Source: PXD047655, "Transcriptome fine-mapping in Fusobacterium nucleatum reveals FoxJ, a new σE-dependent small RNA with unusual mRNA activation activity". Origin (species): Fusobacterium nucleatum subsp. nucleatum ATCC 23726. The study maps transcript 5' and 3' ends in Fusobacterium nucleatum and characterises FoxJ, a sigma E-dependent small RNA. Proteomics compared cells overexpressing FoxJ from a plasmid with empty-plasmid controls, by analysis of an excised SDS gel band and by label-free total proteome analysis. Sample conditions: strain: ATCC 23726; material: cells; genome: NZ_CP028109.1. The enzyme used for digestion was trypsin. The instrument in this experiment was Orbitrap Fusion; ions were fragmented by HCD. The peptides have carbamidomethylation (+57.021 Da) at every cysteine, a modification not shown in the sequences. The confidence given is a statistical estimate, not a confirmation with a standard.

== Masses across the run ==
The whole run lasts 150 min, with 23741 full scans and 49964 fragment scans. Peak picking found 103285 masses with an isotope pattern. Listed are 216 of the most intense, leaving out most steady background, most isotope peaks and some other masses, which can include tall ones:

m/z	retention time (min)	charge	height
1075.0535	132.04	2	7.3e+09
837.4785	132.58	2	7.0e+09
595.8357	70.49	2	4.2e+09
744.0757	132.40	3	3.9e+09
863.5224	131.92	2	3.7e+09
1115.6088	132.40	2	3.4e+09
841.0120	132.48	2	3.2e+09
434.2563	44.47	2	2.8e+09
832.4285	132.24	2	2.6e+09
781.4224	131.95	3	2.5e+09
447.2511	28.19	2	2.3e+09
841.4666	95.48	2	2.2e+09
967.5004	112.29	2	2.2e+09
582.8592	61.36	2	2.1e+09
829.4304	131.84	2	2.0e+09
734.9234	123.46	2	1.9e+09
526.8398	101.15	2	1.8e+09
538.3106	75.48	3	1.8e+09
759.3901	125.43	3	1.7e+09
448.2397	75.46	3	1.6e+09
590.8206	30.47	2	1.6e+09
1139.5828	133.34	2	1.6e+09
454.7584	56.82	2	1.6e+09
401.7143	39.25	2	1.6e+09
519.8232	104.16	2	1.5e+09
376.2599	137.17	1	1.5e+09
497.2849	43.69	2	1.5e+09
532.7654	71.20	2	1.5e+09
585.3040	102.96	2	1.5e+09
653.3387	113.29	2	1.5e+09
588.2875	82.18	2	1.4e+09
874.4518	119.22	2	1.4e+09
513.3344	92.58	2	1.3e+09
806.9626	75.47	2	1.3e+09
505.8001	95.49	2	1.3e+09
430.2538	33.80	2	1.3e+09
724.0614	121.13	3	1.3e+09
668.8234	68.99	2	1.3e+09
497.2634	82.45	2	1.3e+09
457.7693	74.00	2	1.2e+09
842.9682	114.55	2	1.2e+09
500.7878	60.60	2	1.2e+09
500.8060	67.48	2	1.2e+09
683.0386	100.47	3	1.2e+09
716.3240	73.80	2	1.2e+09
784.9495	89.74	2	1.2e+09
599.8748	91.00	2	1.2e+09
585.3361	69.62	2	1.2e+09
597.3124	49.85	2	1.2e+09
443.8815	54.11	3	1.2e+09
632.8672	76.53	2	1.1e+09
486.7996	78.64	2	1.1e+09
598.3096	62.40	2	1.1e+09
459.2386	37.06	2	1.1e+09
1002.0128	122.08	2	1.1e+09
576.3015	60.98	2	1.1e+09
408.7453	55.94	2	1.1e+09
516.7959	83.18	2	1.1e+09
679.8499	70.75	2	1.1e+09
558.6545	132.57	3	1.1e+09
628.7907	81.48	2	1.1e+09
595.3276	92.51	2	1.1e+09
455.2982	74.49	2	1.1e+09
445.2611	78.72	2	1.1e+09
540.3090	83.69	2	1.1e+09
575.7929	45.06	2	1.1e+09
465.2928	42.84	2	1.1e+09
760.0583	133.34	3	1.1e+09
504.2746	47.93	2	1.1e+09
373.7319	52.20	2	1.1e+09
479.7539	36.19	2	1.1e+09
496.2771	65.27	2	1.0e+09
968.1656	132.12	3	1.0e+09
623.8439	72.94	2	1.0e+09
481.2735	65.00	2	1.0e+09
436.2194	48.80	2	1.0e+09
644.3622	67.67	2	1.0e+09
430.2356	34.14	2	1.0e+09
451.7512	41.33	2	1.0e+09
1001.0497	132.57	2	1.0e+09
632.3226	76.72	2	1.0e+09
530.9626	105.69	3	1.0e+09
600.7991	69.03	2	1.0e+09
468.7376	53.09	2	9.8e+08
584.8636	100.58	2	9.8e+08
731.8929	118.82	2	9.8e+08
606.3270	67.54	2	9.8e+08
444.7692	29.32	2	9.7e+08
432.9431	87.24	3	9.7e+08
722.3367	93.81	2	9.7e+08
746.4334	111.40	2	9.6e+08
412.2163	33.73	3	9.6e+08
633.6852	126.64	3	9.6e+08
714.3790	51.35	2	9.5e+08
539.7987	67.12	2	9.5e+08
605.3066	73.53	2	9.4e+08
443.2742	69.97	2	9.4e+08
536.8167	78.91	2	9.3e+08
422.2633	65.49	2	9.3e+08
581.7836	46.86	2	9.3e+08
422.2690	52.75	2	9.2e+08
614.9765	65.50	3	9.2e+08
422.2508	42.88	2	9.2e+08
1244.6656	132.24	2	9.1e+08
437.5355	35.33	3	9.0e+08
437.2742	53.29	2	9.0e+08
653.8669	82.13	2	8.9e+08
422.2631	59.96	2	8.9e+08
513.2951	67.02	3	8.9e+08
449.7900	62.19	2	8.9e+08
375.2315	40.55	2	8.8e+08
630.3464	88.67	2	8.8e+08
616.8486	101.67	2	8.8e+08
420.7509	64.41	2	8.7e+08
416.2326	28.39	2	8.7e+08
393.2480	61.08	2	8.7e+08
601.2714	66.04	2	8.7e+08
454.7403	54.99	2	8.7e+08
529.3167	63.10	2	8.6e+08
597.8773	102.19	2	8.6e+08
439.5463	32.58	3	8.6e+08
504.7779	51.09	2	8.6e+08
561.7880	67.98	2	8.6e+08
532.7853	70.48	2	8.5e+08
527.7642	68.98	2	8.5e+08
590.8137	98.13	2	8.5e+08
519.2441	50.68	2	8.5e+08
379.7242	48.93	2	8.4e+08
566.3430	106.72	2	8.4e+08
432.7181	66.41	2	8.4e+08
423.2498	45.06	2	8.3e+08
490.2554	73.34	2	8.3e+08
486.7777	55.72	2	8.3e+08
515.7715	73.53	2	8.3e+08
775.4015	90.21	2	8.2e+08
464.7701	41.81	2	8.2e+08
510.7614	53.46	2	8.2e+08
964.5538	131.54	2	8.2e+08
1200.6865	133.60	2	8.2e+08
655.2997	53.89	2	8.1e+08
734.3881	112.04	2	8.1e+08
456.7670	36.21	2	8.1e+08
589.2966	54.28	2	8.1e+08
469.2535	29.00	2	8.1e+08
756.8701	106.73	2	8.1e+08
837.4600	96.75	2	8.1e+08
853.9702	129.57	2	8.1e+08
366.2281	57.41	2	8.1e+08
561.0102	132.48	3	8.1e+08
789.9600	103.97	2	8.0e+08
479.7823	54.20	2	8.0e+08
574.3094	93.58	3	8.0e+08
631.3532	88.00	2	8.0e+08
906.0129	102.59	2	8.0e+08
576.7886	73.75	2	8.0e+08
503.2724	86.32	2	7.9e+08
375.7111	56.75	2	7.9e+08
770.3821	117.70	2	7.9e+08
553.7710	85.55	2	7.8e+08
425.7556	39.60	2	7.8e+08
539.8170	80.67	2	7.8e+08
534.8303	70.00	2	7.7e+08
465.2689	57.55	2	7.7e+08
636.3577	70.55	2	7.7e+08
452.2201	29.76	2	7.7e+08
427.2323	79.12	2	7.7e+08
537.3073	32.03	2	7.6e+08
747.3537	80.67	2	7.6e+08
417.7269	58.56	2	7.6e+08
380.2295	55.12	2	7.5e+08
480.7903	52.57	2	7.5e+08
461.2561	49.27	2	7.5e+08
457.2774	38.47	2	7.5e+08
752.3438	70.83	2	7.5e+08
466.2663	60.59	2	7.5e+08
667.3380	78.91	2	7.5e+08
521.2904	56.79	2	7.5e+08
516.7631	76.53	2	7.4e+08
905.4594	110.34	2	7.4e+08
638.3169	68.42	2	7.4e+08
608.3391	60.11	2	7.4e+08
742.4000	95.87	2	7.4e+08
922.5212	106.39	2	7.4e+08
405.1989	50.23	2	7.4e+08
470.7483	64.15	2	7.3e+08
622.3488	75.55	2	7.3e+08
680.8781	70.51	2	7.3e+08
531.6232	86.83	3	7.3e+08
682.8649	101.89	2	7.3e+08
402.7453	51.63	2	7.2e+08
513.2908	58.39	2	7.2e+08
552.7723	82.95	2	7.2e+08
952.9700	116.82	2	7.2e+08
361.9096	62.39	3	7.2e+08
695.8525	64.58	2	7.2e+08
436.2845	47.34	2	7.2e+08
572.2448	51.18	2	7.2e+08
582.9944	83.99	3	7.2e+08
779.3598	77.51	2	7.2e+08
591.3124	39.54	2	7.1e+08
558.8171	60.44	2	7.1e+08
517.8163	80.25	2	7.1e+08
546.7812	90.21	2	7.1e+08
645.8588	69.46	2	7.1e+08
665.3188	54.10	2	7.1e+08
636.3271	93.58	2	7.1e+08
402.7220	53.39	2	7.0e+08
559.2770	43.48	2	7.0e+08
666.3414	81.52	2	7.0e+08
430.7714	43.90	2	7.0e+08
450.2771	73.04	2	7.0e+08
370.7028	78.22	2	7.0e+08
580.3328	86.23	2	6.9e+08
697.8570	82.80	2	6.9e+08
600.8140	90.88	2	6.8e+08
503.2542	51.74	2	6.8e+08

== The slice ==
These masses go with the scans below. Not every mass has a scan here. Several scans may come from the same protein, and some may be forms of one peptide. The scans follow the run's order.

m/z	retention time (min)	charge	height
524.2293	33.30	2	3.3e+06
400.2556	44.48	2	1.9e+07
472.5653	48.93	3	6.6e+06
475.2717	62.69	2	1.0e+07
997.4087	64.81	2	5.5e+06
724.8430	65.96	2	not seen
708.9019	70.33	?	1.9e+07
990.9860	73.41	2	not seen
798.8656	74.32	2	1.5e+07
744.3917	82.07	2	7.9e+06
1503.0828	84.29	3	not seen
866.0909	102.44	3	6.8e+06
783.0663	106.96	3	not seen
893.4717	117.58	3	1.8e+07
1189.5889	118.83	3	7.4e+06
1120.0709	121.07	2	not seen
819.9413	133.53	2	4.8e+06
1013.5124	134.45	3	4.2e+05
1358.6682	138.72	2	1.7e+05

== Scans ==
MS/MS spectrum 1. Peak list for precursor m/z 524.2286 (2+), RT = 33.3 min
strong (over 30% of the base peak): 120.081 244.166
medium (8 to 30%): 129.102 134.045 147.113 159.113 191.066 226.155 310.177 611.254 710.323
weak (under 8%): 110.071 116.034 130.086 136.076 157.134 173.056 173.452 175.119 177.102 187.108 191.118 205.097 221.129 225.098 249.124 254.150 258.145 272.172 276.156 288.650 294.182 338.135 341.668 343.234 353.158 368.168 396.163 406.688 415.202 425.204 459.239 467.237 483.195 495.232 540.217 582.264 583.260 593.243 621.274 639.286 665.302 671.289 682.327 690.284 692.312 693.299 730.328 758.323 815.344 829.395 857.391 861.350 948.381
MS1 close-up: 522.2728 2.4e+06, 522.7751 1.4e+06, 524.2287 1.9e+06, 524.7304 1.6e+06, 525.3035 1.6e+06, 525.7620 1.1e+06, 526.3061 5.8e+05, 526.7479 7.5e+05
Proposed peptide: VSGNHSGAFGD
Confidence: 99%
What each peak is: 120.081 imm. F; 191.066 y2; 134.045 y1; 710.323 b8; 159.113 a2; 682.327 a8; 110.071 imm. H; 173.056 y2-18; 187.108 b2; 396.163 internal-SGNH; 948.381 y10; 639.286 b7; 693.299 b8-17; 495.232 b5; 857.391 b9; 692.312 b8-18; 338.135 y3; 829.395 a9; 467.237 a5; 861.350 y9; 621.274 b7-18; 582.264 b6; 690.284 y7; 116.034 y1-18; 353.158 internal-HSGA

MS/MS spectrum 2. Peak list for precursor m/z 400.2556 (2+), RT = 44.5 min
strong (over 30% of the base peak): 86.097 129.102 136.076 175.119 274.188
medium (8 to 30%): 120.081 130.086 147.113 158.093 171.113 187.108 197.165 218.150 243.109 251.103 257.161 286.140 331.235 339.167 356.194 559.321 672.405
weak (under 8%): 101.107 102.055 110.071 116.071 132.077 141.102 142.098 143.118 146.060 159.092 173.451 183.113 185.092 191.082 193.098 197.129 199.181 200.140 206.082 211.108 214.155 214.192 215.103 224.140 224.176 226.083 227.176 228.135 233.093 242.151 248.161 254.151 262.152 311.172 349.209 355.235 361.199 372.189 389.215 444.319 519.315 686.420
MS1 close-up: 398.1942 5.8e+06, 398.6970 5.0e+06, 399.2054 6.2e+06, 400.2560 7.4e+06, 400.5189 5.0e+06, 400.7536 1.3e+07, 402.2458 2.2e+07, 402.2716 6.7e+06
Proposed peptide: INQLIAK
Confidence: 99%
What each peak is: 129.102 y1-18; 86.097 imm. L/I; 147.113 y1; 356.194 b3; 218.150 y2; 130.086 y1-17; 331.235 y3; 339.167 b3-17; 211.108 b2-17; 200.140 a2; 444.319 y4; 101.107 imm. K; 228.135 b2; 686.420 y6; 355.235 internal-QLI

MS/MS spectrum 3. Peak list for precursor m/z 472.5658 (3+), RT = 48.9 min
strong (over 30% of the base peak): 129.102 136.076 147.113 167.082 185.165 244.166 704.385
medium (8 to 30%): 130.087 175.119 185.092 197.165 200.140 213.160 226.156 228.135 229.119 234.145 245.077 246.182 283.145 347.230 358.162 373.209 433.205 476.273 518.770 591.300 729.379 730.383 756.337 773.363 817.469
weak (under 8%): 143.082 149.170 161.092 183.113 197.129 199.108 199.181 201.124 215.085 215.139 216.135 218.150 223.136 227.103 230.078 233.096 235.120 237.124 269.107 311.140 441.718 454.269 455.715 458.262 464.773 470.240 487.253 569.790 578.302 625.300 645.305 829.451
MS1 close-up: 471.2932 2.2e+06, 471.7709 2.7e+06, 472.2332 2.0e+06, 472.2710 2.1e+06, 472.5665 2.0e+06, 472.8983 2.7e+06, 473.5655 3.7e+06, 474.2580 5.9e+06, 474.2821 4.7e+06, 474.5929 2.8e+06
Proposed peptide: EMQDRIEMHVK
Confidence: 90%
What each peak is: 129.102 y1-18; 147.113 y1; 130.087 y1-17; 773.363 b6; 246.182 y2; 756.337 b6-17; 569.790 y9-17(2+); 578.302 y9(2+); 233.096 a2
Probable co-eluting peptide: KLIDEISK, 2+, precursor 473.28. Ions: 234.145 y2; 347.230 y3; 476.273 y4; 591.300 y5; 704.385 y6; 817.469 y7

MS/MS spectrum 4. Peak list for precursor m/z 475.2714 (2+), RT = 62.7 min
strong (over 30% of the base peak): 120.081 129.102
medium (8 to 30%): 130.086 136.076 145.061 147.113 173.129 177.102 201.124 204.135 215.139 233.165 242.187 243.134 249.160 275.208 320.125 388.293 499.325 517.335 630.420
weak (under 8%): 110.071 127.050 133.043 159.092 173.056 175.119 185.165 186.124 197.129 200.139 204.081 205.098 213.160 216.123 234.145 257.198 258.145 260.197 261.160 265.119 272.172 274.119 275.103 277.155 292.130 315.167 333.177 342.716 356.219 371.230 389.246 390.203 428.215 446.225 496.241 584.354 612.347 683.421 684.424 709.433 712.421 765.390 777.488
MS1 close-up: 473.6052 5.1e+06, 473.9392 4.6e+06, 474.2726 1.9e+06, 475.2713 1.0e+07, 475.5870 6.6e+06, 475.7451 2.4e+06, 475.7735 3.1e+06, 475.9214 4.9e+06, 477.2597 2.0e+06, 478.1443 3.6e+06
Proposed peptide: DGFLEIKK
Confidence: 99%
What each peak is: 120.081 imm. F; 129.102 y1-18; 630.420 y5; 275.208 y2; 147.113 y1; 243.134 internal-LE; 517.335 y4; 242.187 internal-IK; 130.086 y1-17; 388.293 y3; 177.102 internal-GF-28; 320.125 b3; 233.165 internal-FL-28; 499.325 y4-18; 215.139 internal-LE-28; 145.061 a2; 173.056 b2; 257.198 y2-18; 390.203 internal-FLE; 261.160 internal-FL; 777.488 y6; 356.219 internal-LEI; 389.246 y6(2+); 205.098 internal-GF; 292.130 a3; 371.230 internal-EIK

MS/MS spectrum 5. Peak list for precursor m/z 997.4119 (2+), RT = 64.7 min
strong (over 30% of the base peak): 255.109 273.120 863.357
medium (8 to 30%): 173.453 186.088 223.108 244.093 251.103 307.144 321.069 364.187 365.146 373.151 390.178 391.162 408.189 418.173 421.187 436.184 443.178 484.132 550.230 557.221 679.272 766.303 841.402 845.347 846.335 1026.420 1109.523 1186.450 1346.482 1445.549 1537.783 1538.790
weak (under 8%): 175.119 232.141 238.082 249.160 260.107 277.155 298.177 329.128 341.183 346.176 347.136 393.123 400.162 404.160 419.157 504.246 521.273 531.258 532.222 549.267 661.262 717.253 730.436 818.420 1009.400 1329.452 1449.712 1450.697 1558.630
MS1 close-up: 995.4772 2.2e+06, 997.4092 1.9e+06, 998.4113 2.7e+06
Proposed peptide: ANSYIVCCYPSEENCK
Confidence: 99%
What each peak is: 863.357 y7; 255.109 b3-18; 273.120 b3; 418.173 b4-18; 1026.420 y8; 186.088 b2; 421.187 y3; 1346.482 y10; 1445.549 y11; 550.230 y4; 846.335 y7-17; 251.103 internal-SY; 307.144 y2; 1186.450 y9; 443.178 internal-PSEE; 436.184 b4; 484.132 internal-CCY; 845.347 y7-18; 557.221 internal-PSEEN; 365.146 internal-NSY; 679.272 y5; 244.093 internal-EN; 321.069 internal-CC; 408.189 a4; 364.187 internal-SYI; 223.108 internal-SY-28; 766.303 y6; 404.160 y3-17; 419.157 b4-17; 277.155 internal-YI; 249.160 internal-YI-28; 521.273 a5; 532.222 y4-18; 347.136 internal-NSY-18; 717.253 internal-PSEENC; 346.176 internal-SYI-18; 549.267 b5; 260.107 internal-VC; 1329.452 y10-17; 1009.400 y8-17; 1558.630 y12; 531.258 b5-18; 661.262 y5-18

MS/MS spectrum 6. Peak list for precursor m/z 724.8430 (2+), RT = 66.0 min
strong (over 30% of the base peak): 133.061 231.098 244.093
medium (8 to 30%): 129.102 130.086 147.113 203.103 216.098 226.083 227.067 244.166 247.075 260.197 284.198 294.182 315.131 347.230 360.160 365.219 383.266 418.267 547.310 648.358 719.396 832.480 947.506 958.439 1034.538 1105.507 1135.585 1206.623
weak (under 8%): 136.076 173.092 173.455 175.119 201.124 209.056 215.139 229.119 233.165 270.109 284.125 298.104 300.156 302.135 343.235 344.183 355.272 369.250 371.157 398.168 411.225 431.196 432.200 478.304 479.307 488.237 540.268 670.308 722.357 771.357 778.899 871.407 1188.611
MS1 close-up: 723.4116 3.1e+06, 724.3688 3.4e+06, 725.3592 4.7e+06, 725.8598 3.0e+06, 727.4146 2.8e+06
Proposed peptide: TEIFSTTEETYK
Confidence: 99%
What each peak is: 231.098 b2; 203.103 a2; 147.113 y1; 129.102 y1-18; 958.439 y8; 1105.507 y9; 130.086 y1-17; 411.225 y3; 344.183 b3; 871.407 y7; 136.076 imm. Y; 540.268 y4
Probable co-eluting peptide: DQATSDLATEASLK, 2+, precursor 725.36. Ions: 244.093 b2; 260.197 y2; 315.131 b3; 347.230 y3; 418.267 y4; 547.310 y5; 648.358 y6; 719.396 y7; 832.480 y8; 947.506 y9; 1034.538 y10; 1135.585 y11; 1206.623 y12

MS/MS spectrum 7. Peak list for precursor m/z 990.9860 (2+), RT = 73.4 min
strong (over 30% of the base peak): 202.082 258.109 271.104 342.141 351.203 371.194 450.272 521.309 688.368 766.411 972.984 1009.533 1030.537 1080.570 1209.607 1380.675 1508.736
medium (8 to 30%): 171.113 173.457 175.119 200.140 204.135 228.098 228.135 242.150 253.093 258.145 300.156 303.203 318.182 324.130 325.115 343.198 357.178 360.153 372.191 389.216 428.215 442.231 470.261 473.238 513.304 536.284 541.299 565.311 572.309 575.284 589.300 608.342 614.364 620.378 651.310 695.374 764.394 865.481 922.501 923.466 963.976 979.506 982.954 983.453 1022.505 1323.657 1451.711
Proposed peptide: NSSALGAGNEASGVASSAVGFK
Confidence: 99%
What each peak is: 342.141 b4-18; 450.272 y4; 766.411 y8; 521.309 y5; 202.082 b2; 351.203 y3; 1009.533 y11; 271.104 b3-18; 1380.675 y15; 1080.570 y12; 1209.607 y13; 1508.736 y17; 922.501 y10; 695.374 y7; 360.153 b4; 228.135 internal-GVA; 608.342 y6; 171.113 internal-LG; 1451.711 y16; 473.238 b5; 258.145 internal-VAS; 242.150 internal-ALG; 1323.657 y14; 865.481 y9

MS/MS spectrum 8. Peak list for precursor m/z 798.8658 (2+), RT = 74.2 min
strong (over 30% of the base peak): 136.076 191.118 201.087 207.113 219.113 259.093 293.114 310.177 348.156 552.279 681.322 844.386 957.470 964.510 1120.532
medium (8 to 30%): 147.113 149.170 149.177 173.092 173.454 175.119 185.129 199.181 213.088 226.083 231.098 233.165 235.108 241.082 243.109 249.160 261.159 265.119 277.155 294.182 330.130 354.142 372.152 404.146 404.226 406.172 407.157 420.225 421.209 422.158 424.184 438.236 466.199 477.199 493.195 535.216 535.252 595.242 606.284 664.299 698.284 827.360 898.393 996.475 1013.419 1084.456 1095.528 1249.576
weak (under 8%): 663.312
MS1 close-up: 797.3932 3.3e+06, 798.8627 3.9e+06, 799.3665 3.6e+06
Proposed peptide: FAEEYIYENQYK
Confidence: 99%
What each peak is: 219.113 b2; 191.118 a2; 844.386 y6; 136.076 imm. Y; 552.279 y4; 259.093 internal-EE; 957.470 y7; 293.114 internal-EY; 681.322 y5; 348.156 b3; 201.087 internal-AE; 310.177 y2; 1120.532 y8; 243.109 internal-NQ; 330.130 internal-AEE; 147.113 y1; 421.209 y3-17; 422.158 internal-EEY; 249.160 internal-YI-28; 535.216 internal-YENQ; 241.082 internal-EE-18; 277.155 internal-YI; 265.119 internal-EY-28; 535.252 y4-17; 404.146 internal-EEY-18; 438.236 y3; 477.199 b4; 407.157 internal-YEN; 231.098 internal-EE-28; 420.225 y3-18; 827.360 y6-17; 1249.576 y9; 898.393 b7-18; 173.092 internal-AE-28; 406.172 internal-NQY; 372.152 internal-ENQ; 354.142 internal-ENQ-18; 493.195 internal-AEEY; 664.299 y5-17; 663.312 y5-18

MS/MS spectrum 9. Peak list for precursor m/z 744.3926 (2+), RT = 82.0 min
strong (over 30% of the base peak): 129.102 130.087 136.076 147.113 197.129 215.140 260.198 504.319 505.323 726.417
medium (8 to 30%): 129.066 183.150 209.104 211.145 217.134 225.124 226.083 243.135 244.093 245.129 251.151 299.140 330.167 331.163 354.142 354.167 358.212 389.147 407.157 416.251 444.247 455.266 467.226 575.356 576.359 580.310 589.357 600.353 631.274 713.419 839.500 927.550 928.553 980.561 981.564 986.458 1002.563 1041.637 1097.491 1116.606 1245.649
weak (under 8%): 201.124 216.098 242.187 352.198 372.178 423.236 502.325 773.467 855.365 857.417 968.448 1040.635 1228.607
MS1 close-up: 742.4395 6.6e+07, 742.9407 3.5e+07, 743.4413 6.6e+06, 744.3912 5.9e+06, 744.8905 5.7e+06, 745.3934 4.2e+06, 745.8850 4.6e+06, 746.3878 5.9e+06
Proposed peptide: EIENYLHSELLK
Confidence: 99%
What each peak is: 215.140 a2; 129.102 y1-18; 147.113 y1; 260.198 y2; 726.417 y6; 136.076 imm. Y; 130.087 y1-17; 589.357 y5; 839.500 y7; 243.135 b2; 467.226 internal-LHSE; 225.124 b2-18; 244.093 internal-EN; 1245.649 y10; 986.458 b8; 1002.563 y8; 1097.491 b9-18; 1116.606 y9; 631.274 b5-18; 389.147 internal-ENY-18; 251.151 internal-LH; 330.167 internal-SEL; 226.083 internal-EN-18; 354.142 internal-HSE; 354.167 b3-18; 407.157 internal-ENY; 968.448 b8-18; 216.098 internal-EN-28; 372.178 b3; 242.187 y2-18; 502.325 y4

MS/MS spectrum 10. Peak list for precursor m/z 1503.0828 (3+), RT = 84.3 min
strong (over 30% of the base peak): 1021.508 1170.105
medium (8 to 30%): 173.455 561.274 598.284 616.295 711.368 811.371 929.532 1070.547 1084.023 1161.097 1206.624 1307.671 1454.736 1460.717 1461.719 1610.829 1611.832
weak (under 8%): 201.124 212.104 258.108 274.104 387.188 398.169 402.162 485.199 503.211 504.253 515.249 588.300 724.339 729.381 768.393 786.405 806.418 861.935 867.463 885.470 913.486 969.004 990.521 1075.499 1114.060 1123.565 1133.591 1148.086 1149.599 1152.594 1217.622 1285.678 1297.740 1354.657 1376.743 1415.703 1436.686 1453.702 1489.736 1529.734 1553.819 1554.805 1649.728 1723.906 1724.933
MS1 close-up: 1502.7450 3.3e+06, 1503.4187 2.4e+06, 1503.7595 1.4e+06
Proposed peptide: no peptide assigned

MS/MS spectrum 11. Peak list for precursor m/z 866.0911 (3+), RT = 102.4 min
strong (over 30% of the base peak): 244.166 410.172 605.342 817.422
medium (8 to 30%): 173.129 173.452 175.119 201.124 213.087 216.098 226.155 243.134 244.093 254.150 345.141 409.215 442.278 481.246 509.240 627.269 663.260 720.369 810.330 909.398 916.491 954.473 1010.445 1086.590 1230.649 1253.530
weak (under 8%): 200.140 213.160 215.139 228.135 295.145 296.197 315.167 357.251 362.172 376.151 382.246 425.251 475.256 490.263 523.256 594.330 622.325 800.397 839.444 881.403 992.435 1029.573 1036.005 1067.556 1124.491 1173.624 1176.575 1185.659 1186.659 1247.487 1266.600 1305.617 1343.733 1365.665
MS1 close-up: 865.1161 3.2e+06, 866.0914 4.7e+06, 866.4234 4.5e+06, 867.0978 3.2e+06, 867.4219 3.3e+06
Proposed peptide: KCDCVFVTNEIGSGLVPDYPLGR
Confidence: 99%
What each peak is: 817.422 y7; 605.342 y5; 1230.649 y12; 916.491 y8; 909.398 b7; 442.278 y4; 810.330 b6; 1253.530 b10; 627.269 b10(2+); 663.260 b5; 173.129 internal-VT-28; 201.124 internal-VT; 345.141 internal-TNE; 216.098 internal-TN; 720.369 y6; 1086.590 y10; 175.119 y1; 409.215 y7(2+); 213.087 internal-PD; 1010.445 b8; 243.134 internal-EI; 244.093 internal-NE; 1173.624 y11; 215.139 internal-EI-28; 425.251 y4-17; 800.397 y7-17; 1029.573 y9; 376.151 internal-PDY; 315.167 internal-VTN; 1124.491 b9; 992.435 b8-18; 881.403 a7; 213.160 internal-LV; 1343.733 y13

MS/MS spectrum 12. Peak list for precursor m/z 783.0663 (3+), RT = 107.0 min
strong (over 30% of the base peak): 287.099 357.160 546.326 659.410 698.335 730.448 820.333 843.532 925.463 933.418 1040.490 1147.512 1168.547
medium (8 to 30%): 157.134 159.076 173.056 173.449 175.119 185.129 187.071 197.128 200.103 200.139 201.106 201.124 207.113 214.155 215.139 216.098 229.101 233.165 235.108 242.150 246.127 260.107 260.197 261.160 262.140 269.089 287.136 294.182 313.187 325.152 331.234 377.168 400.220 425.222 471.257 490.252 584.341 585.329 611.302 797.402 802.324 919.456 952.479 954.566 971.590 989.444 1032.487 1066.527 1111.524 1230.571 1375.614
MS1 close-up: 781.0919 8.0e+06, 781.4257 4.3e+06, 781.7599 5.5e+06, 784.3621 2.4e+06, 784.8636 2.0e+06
Proposed peptide: ASSDSDKEIVDPMQIAISQAIK with an M+1 precursor
Confidence: 99%
What each peak is: 730.448 y7; 1147.512 b11; 546.326 y5; 843.532 y8; 820.333 b8; 659.410 y6; 357.160 internal-PMQ; 933.418 b9; 971.590 y9; 287.136 internal-SQA; 1032.487 b10; 400.220 internal-AISQ; 802.324 b8-18; 260.197 y2; 159.076 b2; 331.234 y3; 313.187 internal-QIA; 954.566 y9-17; 1375.614 b13

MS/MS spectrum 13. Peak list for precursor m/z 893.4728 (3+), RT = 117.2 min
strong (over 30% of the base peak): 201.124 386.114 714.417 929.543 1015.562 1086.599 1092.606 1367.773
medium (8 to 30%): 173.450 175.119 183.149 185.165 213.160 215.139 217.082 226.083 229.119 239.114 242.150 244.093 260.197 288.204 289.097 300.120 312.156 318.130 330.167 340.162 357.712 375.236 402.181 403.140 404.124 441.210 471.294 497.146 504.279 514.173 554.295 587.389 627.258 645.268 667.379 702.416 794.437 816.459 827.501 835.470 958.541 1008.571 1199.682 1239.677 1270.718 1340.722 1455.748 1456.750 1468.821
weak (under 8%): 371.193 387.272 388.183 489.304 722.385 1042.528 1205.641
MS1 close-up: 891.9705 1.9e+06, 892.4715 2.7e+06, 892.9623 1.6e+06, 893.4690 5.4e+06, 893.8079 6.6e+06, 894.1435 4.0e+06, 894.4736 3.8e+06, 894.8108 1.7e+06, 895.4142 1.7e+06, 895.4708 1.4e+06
Proposed peptide: ENCQIILTTHTPALAGMLPLESLR
Confidence: 99%
What each peak is: 1367.773 y13; 714.417 y6; 1015.562 y9; 1086.599 y10; 201.124 internal-SL; 386.114 b3-18; 827.501 y7; 289.097 internal-CQ; 175.119 y1; 627.258 b5-18; 1468.821 y14; 226.083 b2-18; 514.173 b4-18; 239.114 internal-TH; 288.204 y2; 217.082 internal-ES; 1199.682 y11; 403.140 internal-NCQ; 958.541 y8; 340.162 internal-TTH; 215.139 internal-LT; 794.437 y15-18(2+); 375.236 y3; 441.210 internal-TTHT; 357.712 y6(2+); 404.124 b3; 1270.718 y12; 402.181 internal-CQI; 242.150 internal-QI; 645.268 b5; 1008.571 y19-18(2+); 244.093 b2; 504.279 y4
Probable co-eluting peptide: DLTDTFYLNDSIVLR, 2+, precursor 892.95. Ions: 229.119 b2; 330.167 b3; 387.272 y3; 587.389 y5; 702.416 y6; 816.459 y7; 929.543 y8; 1092.606 y9; 1239.677 y10; 1340.722 y11; 1455.748 y12

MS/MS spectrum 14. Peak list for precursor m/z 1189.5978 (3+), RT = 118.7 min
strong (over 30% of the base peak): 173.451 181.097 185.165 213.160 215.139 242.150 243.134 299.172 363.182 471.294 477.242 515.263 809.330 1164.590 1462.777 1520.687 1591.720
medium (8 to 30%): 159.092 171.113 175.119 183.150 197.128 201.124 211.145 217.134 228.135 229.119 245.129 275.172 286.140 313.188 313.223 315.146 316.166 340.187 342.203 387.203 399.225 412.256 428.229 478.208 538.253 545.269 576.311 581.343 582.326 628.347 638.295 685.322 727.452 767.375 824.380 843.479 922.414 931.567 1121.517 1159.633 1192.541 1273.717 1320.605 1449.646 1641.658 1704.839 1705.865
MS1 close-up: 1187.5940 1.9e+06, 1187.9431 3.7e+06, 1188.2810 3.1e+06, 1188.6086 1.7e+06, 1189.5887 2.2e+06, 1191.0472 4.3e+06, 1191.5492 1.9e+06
Proposed peptide: unidentified
Seems to contain ions of: IGAVALDVYEEEENYFFEDK, 2+, precursor 1190.55. Ions: 171.113 b2; 242.150 b3; 412.256 b5; 538.253 y4; 685.322 y5; 1641.658 y12

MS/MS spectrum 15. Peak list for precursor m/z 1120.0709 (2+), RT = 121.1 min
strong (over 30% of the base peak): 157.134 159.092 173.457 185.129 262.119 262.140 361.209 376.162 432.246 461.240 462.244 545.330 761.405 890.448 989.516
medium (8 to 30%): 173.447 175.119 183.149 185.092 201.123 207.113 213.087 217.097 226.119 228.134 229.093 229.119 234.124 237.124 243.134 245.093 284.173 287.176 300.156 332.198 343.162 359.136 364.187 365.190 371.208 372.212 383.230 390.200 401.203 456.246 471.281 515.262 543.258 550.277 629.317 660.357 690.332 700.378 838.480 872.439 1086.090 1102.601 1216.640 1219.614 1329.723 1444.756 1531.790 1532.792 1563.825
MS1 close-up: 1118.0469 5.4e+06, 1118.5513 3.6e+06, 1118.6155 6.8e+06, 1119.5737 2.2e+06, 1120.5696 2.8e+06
Proposed peptide: AIFNNFSDLNLVETDLAVDK with an M+1 precursor
Confidence: 98%
What each peak is: 890.448 y8; 262.140 y2; 432.246 y4; 989.516 y9; 376.162 internal-FNN; 361.209 y3; 157.134 a2; 545.330 y5; 185.129 b2; 761.405 y7; 1216.640 y11; 1532.792 y14 iso1; 660.357 y6; 300.156 internal-DLA; 1531.790 y14; 1329.723 y12; 543.258 b5-17; 1102.601 y10; 456.246 internal-DLNL; 872.439 y8-18; 1444.756 y13; 690.332 b6-17; 401.203 internal-TDLA; 343.162 internal-DLN; 332.198 b3

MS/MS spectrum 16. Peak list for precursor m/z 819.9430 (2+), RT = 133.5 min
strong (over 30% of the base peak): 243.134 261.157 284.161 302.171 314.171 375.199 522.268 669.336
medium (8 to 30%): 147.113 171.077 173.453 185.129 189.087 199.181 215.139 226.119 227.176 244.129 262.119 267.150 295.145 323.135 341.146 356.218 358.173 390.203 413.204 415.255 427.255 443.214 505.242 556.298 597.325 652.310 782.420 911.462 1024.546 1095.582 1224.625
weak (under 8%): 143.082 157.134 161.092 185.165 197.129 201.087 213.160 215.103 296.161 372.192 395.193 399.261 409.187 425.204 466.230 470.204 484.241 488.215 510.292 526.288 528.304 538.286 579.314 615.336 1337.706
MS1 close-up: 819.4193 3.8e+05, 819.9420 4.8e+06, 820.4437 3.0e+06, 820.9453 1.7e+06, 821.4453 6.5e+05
Proposed peptide: STILEALEIFFNNK
Confidence: 99%
What each peak is: 284.161 b3-18; 522.268 y4; 243.134 internal-LE; 669.336 y5; 314.171 internal-LEA; 375.199 y3; 261.157 y2; 302.171 b3; 189.087 b2; 782.420 y6; 215.139 internal-TI; 911.462 y7; 356.218 internal-ILE; 227.176 internal-IL; 1095.582 y9; 358.173 y3-17; 427.255 internal-ILEA; 199.181 internal-IL-28; 1024.546 y8; 171.077 b2-18; 443.214 internal-EALE; 1224.625 y10; 262.119 internal-FN; 244.129 y2-17; 267.150 internal-FF-28; 505.242 y4-17; 652.310 y5-17; 415.255 b4; 390.203 internal-EIF; 147.113 y1; 295.145 internal-FF; 185.129 internal-AL; 597.325 b6-18; 161.092 a2; 615.336 b6; 201.087 internal-EA; 526.288 b5-18; 157.134 internal-AL-28; 296.161 internal-LEA-18; 409.187 internal-FFN; 197.129 internal-TI-18; 1337.706 y11; 372.192 internal-EIF-18

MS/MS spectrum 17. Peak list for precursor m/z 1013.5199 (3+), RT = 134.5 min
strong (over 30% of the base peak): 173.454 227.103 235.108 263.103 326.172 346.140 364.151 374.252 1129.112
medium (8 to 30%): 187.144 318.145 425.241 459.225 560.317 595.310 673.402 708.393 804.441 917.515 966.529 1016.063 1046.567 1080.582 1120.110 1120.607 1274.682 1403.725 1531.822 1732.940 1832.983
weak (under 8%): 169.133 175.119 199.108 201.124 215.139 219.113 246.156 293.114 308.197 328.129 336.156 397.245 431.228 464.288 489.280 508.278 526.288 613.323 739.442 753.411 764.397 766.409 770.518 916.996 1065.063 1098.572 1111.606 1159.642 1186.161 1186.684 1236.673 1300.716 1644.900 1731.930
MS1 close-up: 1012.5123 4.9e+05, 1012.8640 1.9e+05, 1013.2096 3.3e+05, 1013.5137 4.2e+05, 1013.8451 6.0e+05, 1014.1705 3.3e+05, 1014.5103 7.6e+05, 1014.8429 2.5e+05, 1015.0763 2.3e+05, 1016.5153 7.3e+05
Proposed peptide: not identified

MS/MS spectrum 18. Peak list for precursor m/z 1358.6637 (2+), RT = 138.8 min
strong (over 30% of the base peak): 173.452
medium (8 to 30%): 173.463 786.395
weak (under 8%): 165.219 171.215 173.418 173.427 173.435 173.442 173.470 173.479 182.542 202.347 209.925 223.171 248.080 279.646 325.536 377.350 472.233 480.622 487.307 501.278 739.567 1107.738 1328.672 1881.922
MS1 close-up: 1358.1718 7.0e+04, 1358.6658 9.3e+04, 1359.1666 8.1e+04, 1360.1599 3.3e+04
Proposed peptide: unidentified

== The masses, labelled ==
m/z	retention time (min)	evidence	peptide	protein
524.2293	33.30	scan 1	VSGNHSGAFGD	Hep/Hag repeat protein (D5RET6)
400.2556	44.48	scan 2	INQLIAK	Bifunctional adenosylcobalamin biosynthesis protein CobU (D5REF4)
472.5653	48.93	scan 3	EMQDRIEMHVK	Bifunctional adenosylcobalamin biosynthesis protein CobU (D5REF4)
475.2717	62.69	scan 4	DGFLEIKK	Uncharacterized protein (D5RDP4)
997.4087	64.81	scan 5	ANSYIVCCYPSEENCK	Uncharacterized protein (D5RDP4)
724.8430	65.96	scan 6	TEIFSTTEETYK	Uncharacterized protein (D5RDP4)
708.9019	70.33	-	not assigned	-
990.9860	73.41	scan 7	NSSALGAGNEASGVASSAVGFK	Hep/Hag repeat protein (D5RET6)
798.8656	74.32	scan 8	FAEEYIYENQYK	Bifunctional adenosylcobalamin biosynthesis protein CobU (D5REF4)
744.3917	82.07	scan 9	EIENYLHSELLK	Uncharacterized protein (D5RDP4)
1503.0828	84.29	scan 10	not assigned	-
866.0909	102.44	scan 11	KCDCVFVTNEIGSGLVPDYPLGR	Bifunctional adenosylcobalamin biosynthesis protein CobU (D5REF4)
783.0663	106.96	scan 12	ASSDSDKEIVDPMQIAISQAIK with an M+1 precursor	Uncharacterized protein (D5RDP4)
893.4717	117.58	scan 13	ENCQIILTTHTPALAGMLPLESLR	Uncharacterized protein (D5RDP4)
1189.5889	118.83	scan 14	not assigned	-
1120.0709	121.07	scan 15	AIFNNFSDLNLVETDLAVDK with an M+1 precursor	Uncharacterized protein (D5RDP4)
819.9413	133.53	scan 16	STILEALEIFFNNK	Uncharacterized protein (D5RDP4)
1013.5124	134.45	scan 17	not assigned	-
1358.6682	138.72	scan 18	not assigned	-

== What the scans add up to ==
- Scans 1 and 7: 2 peptides of Hep/Hag repeat protein (HMPREF0397_1721, D5RET6). These scans cover residues 204-225 and 354-364 of its 456 residues.
- Scans 2, 3, 8 and 11: 4 peptides of Bifunctional adenosylcobalamin biosynthesis protein CobU (HMPREF0397_1589, D5REF4). These scans cover residues 18-29, 43-53, 133-155 and 164-170 of its 187 residues.
- Scans 4, 5, 6, 9, 12, 13, 15 and 16: 8 peptides of Uncharacterized protein (HMPREF0397_1329, D5RDP4). These scans cover residues 37-50, 102-109, 120-135, 170-189, 214-235, 363-386, 395-406 and 525-536 of its 602 residues.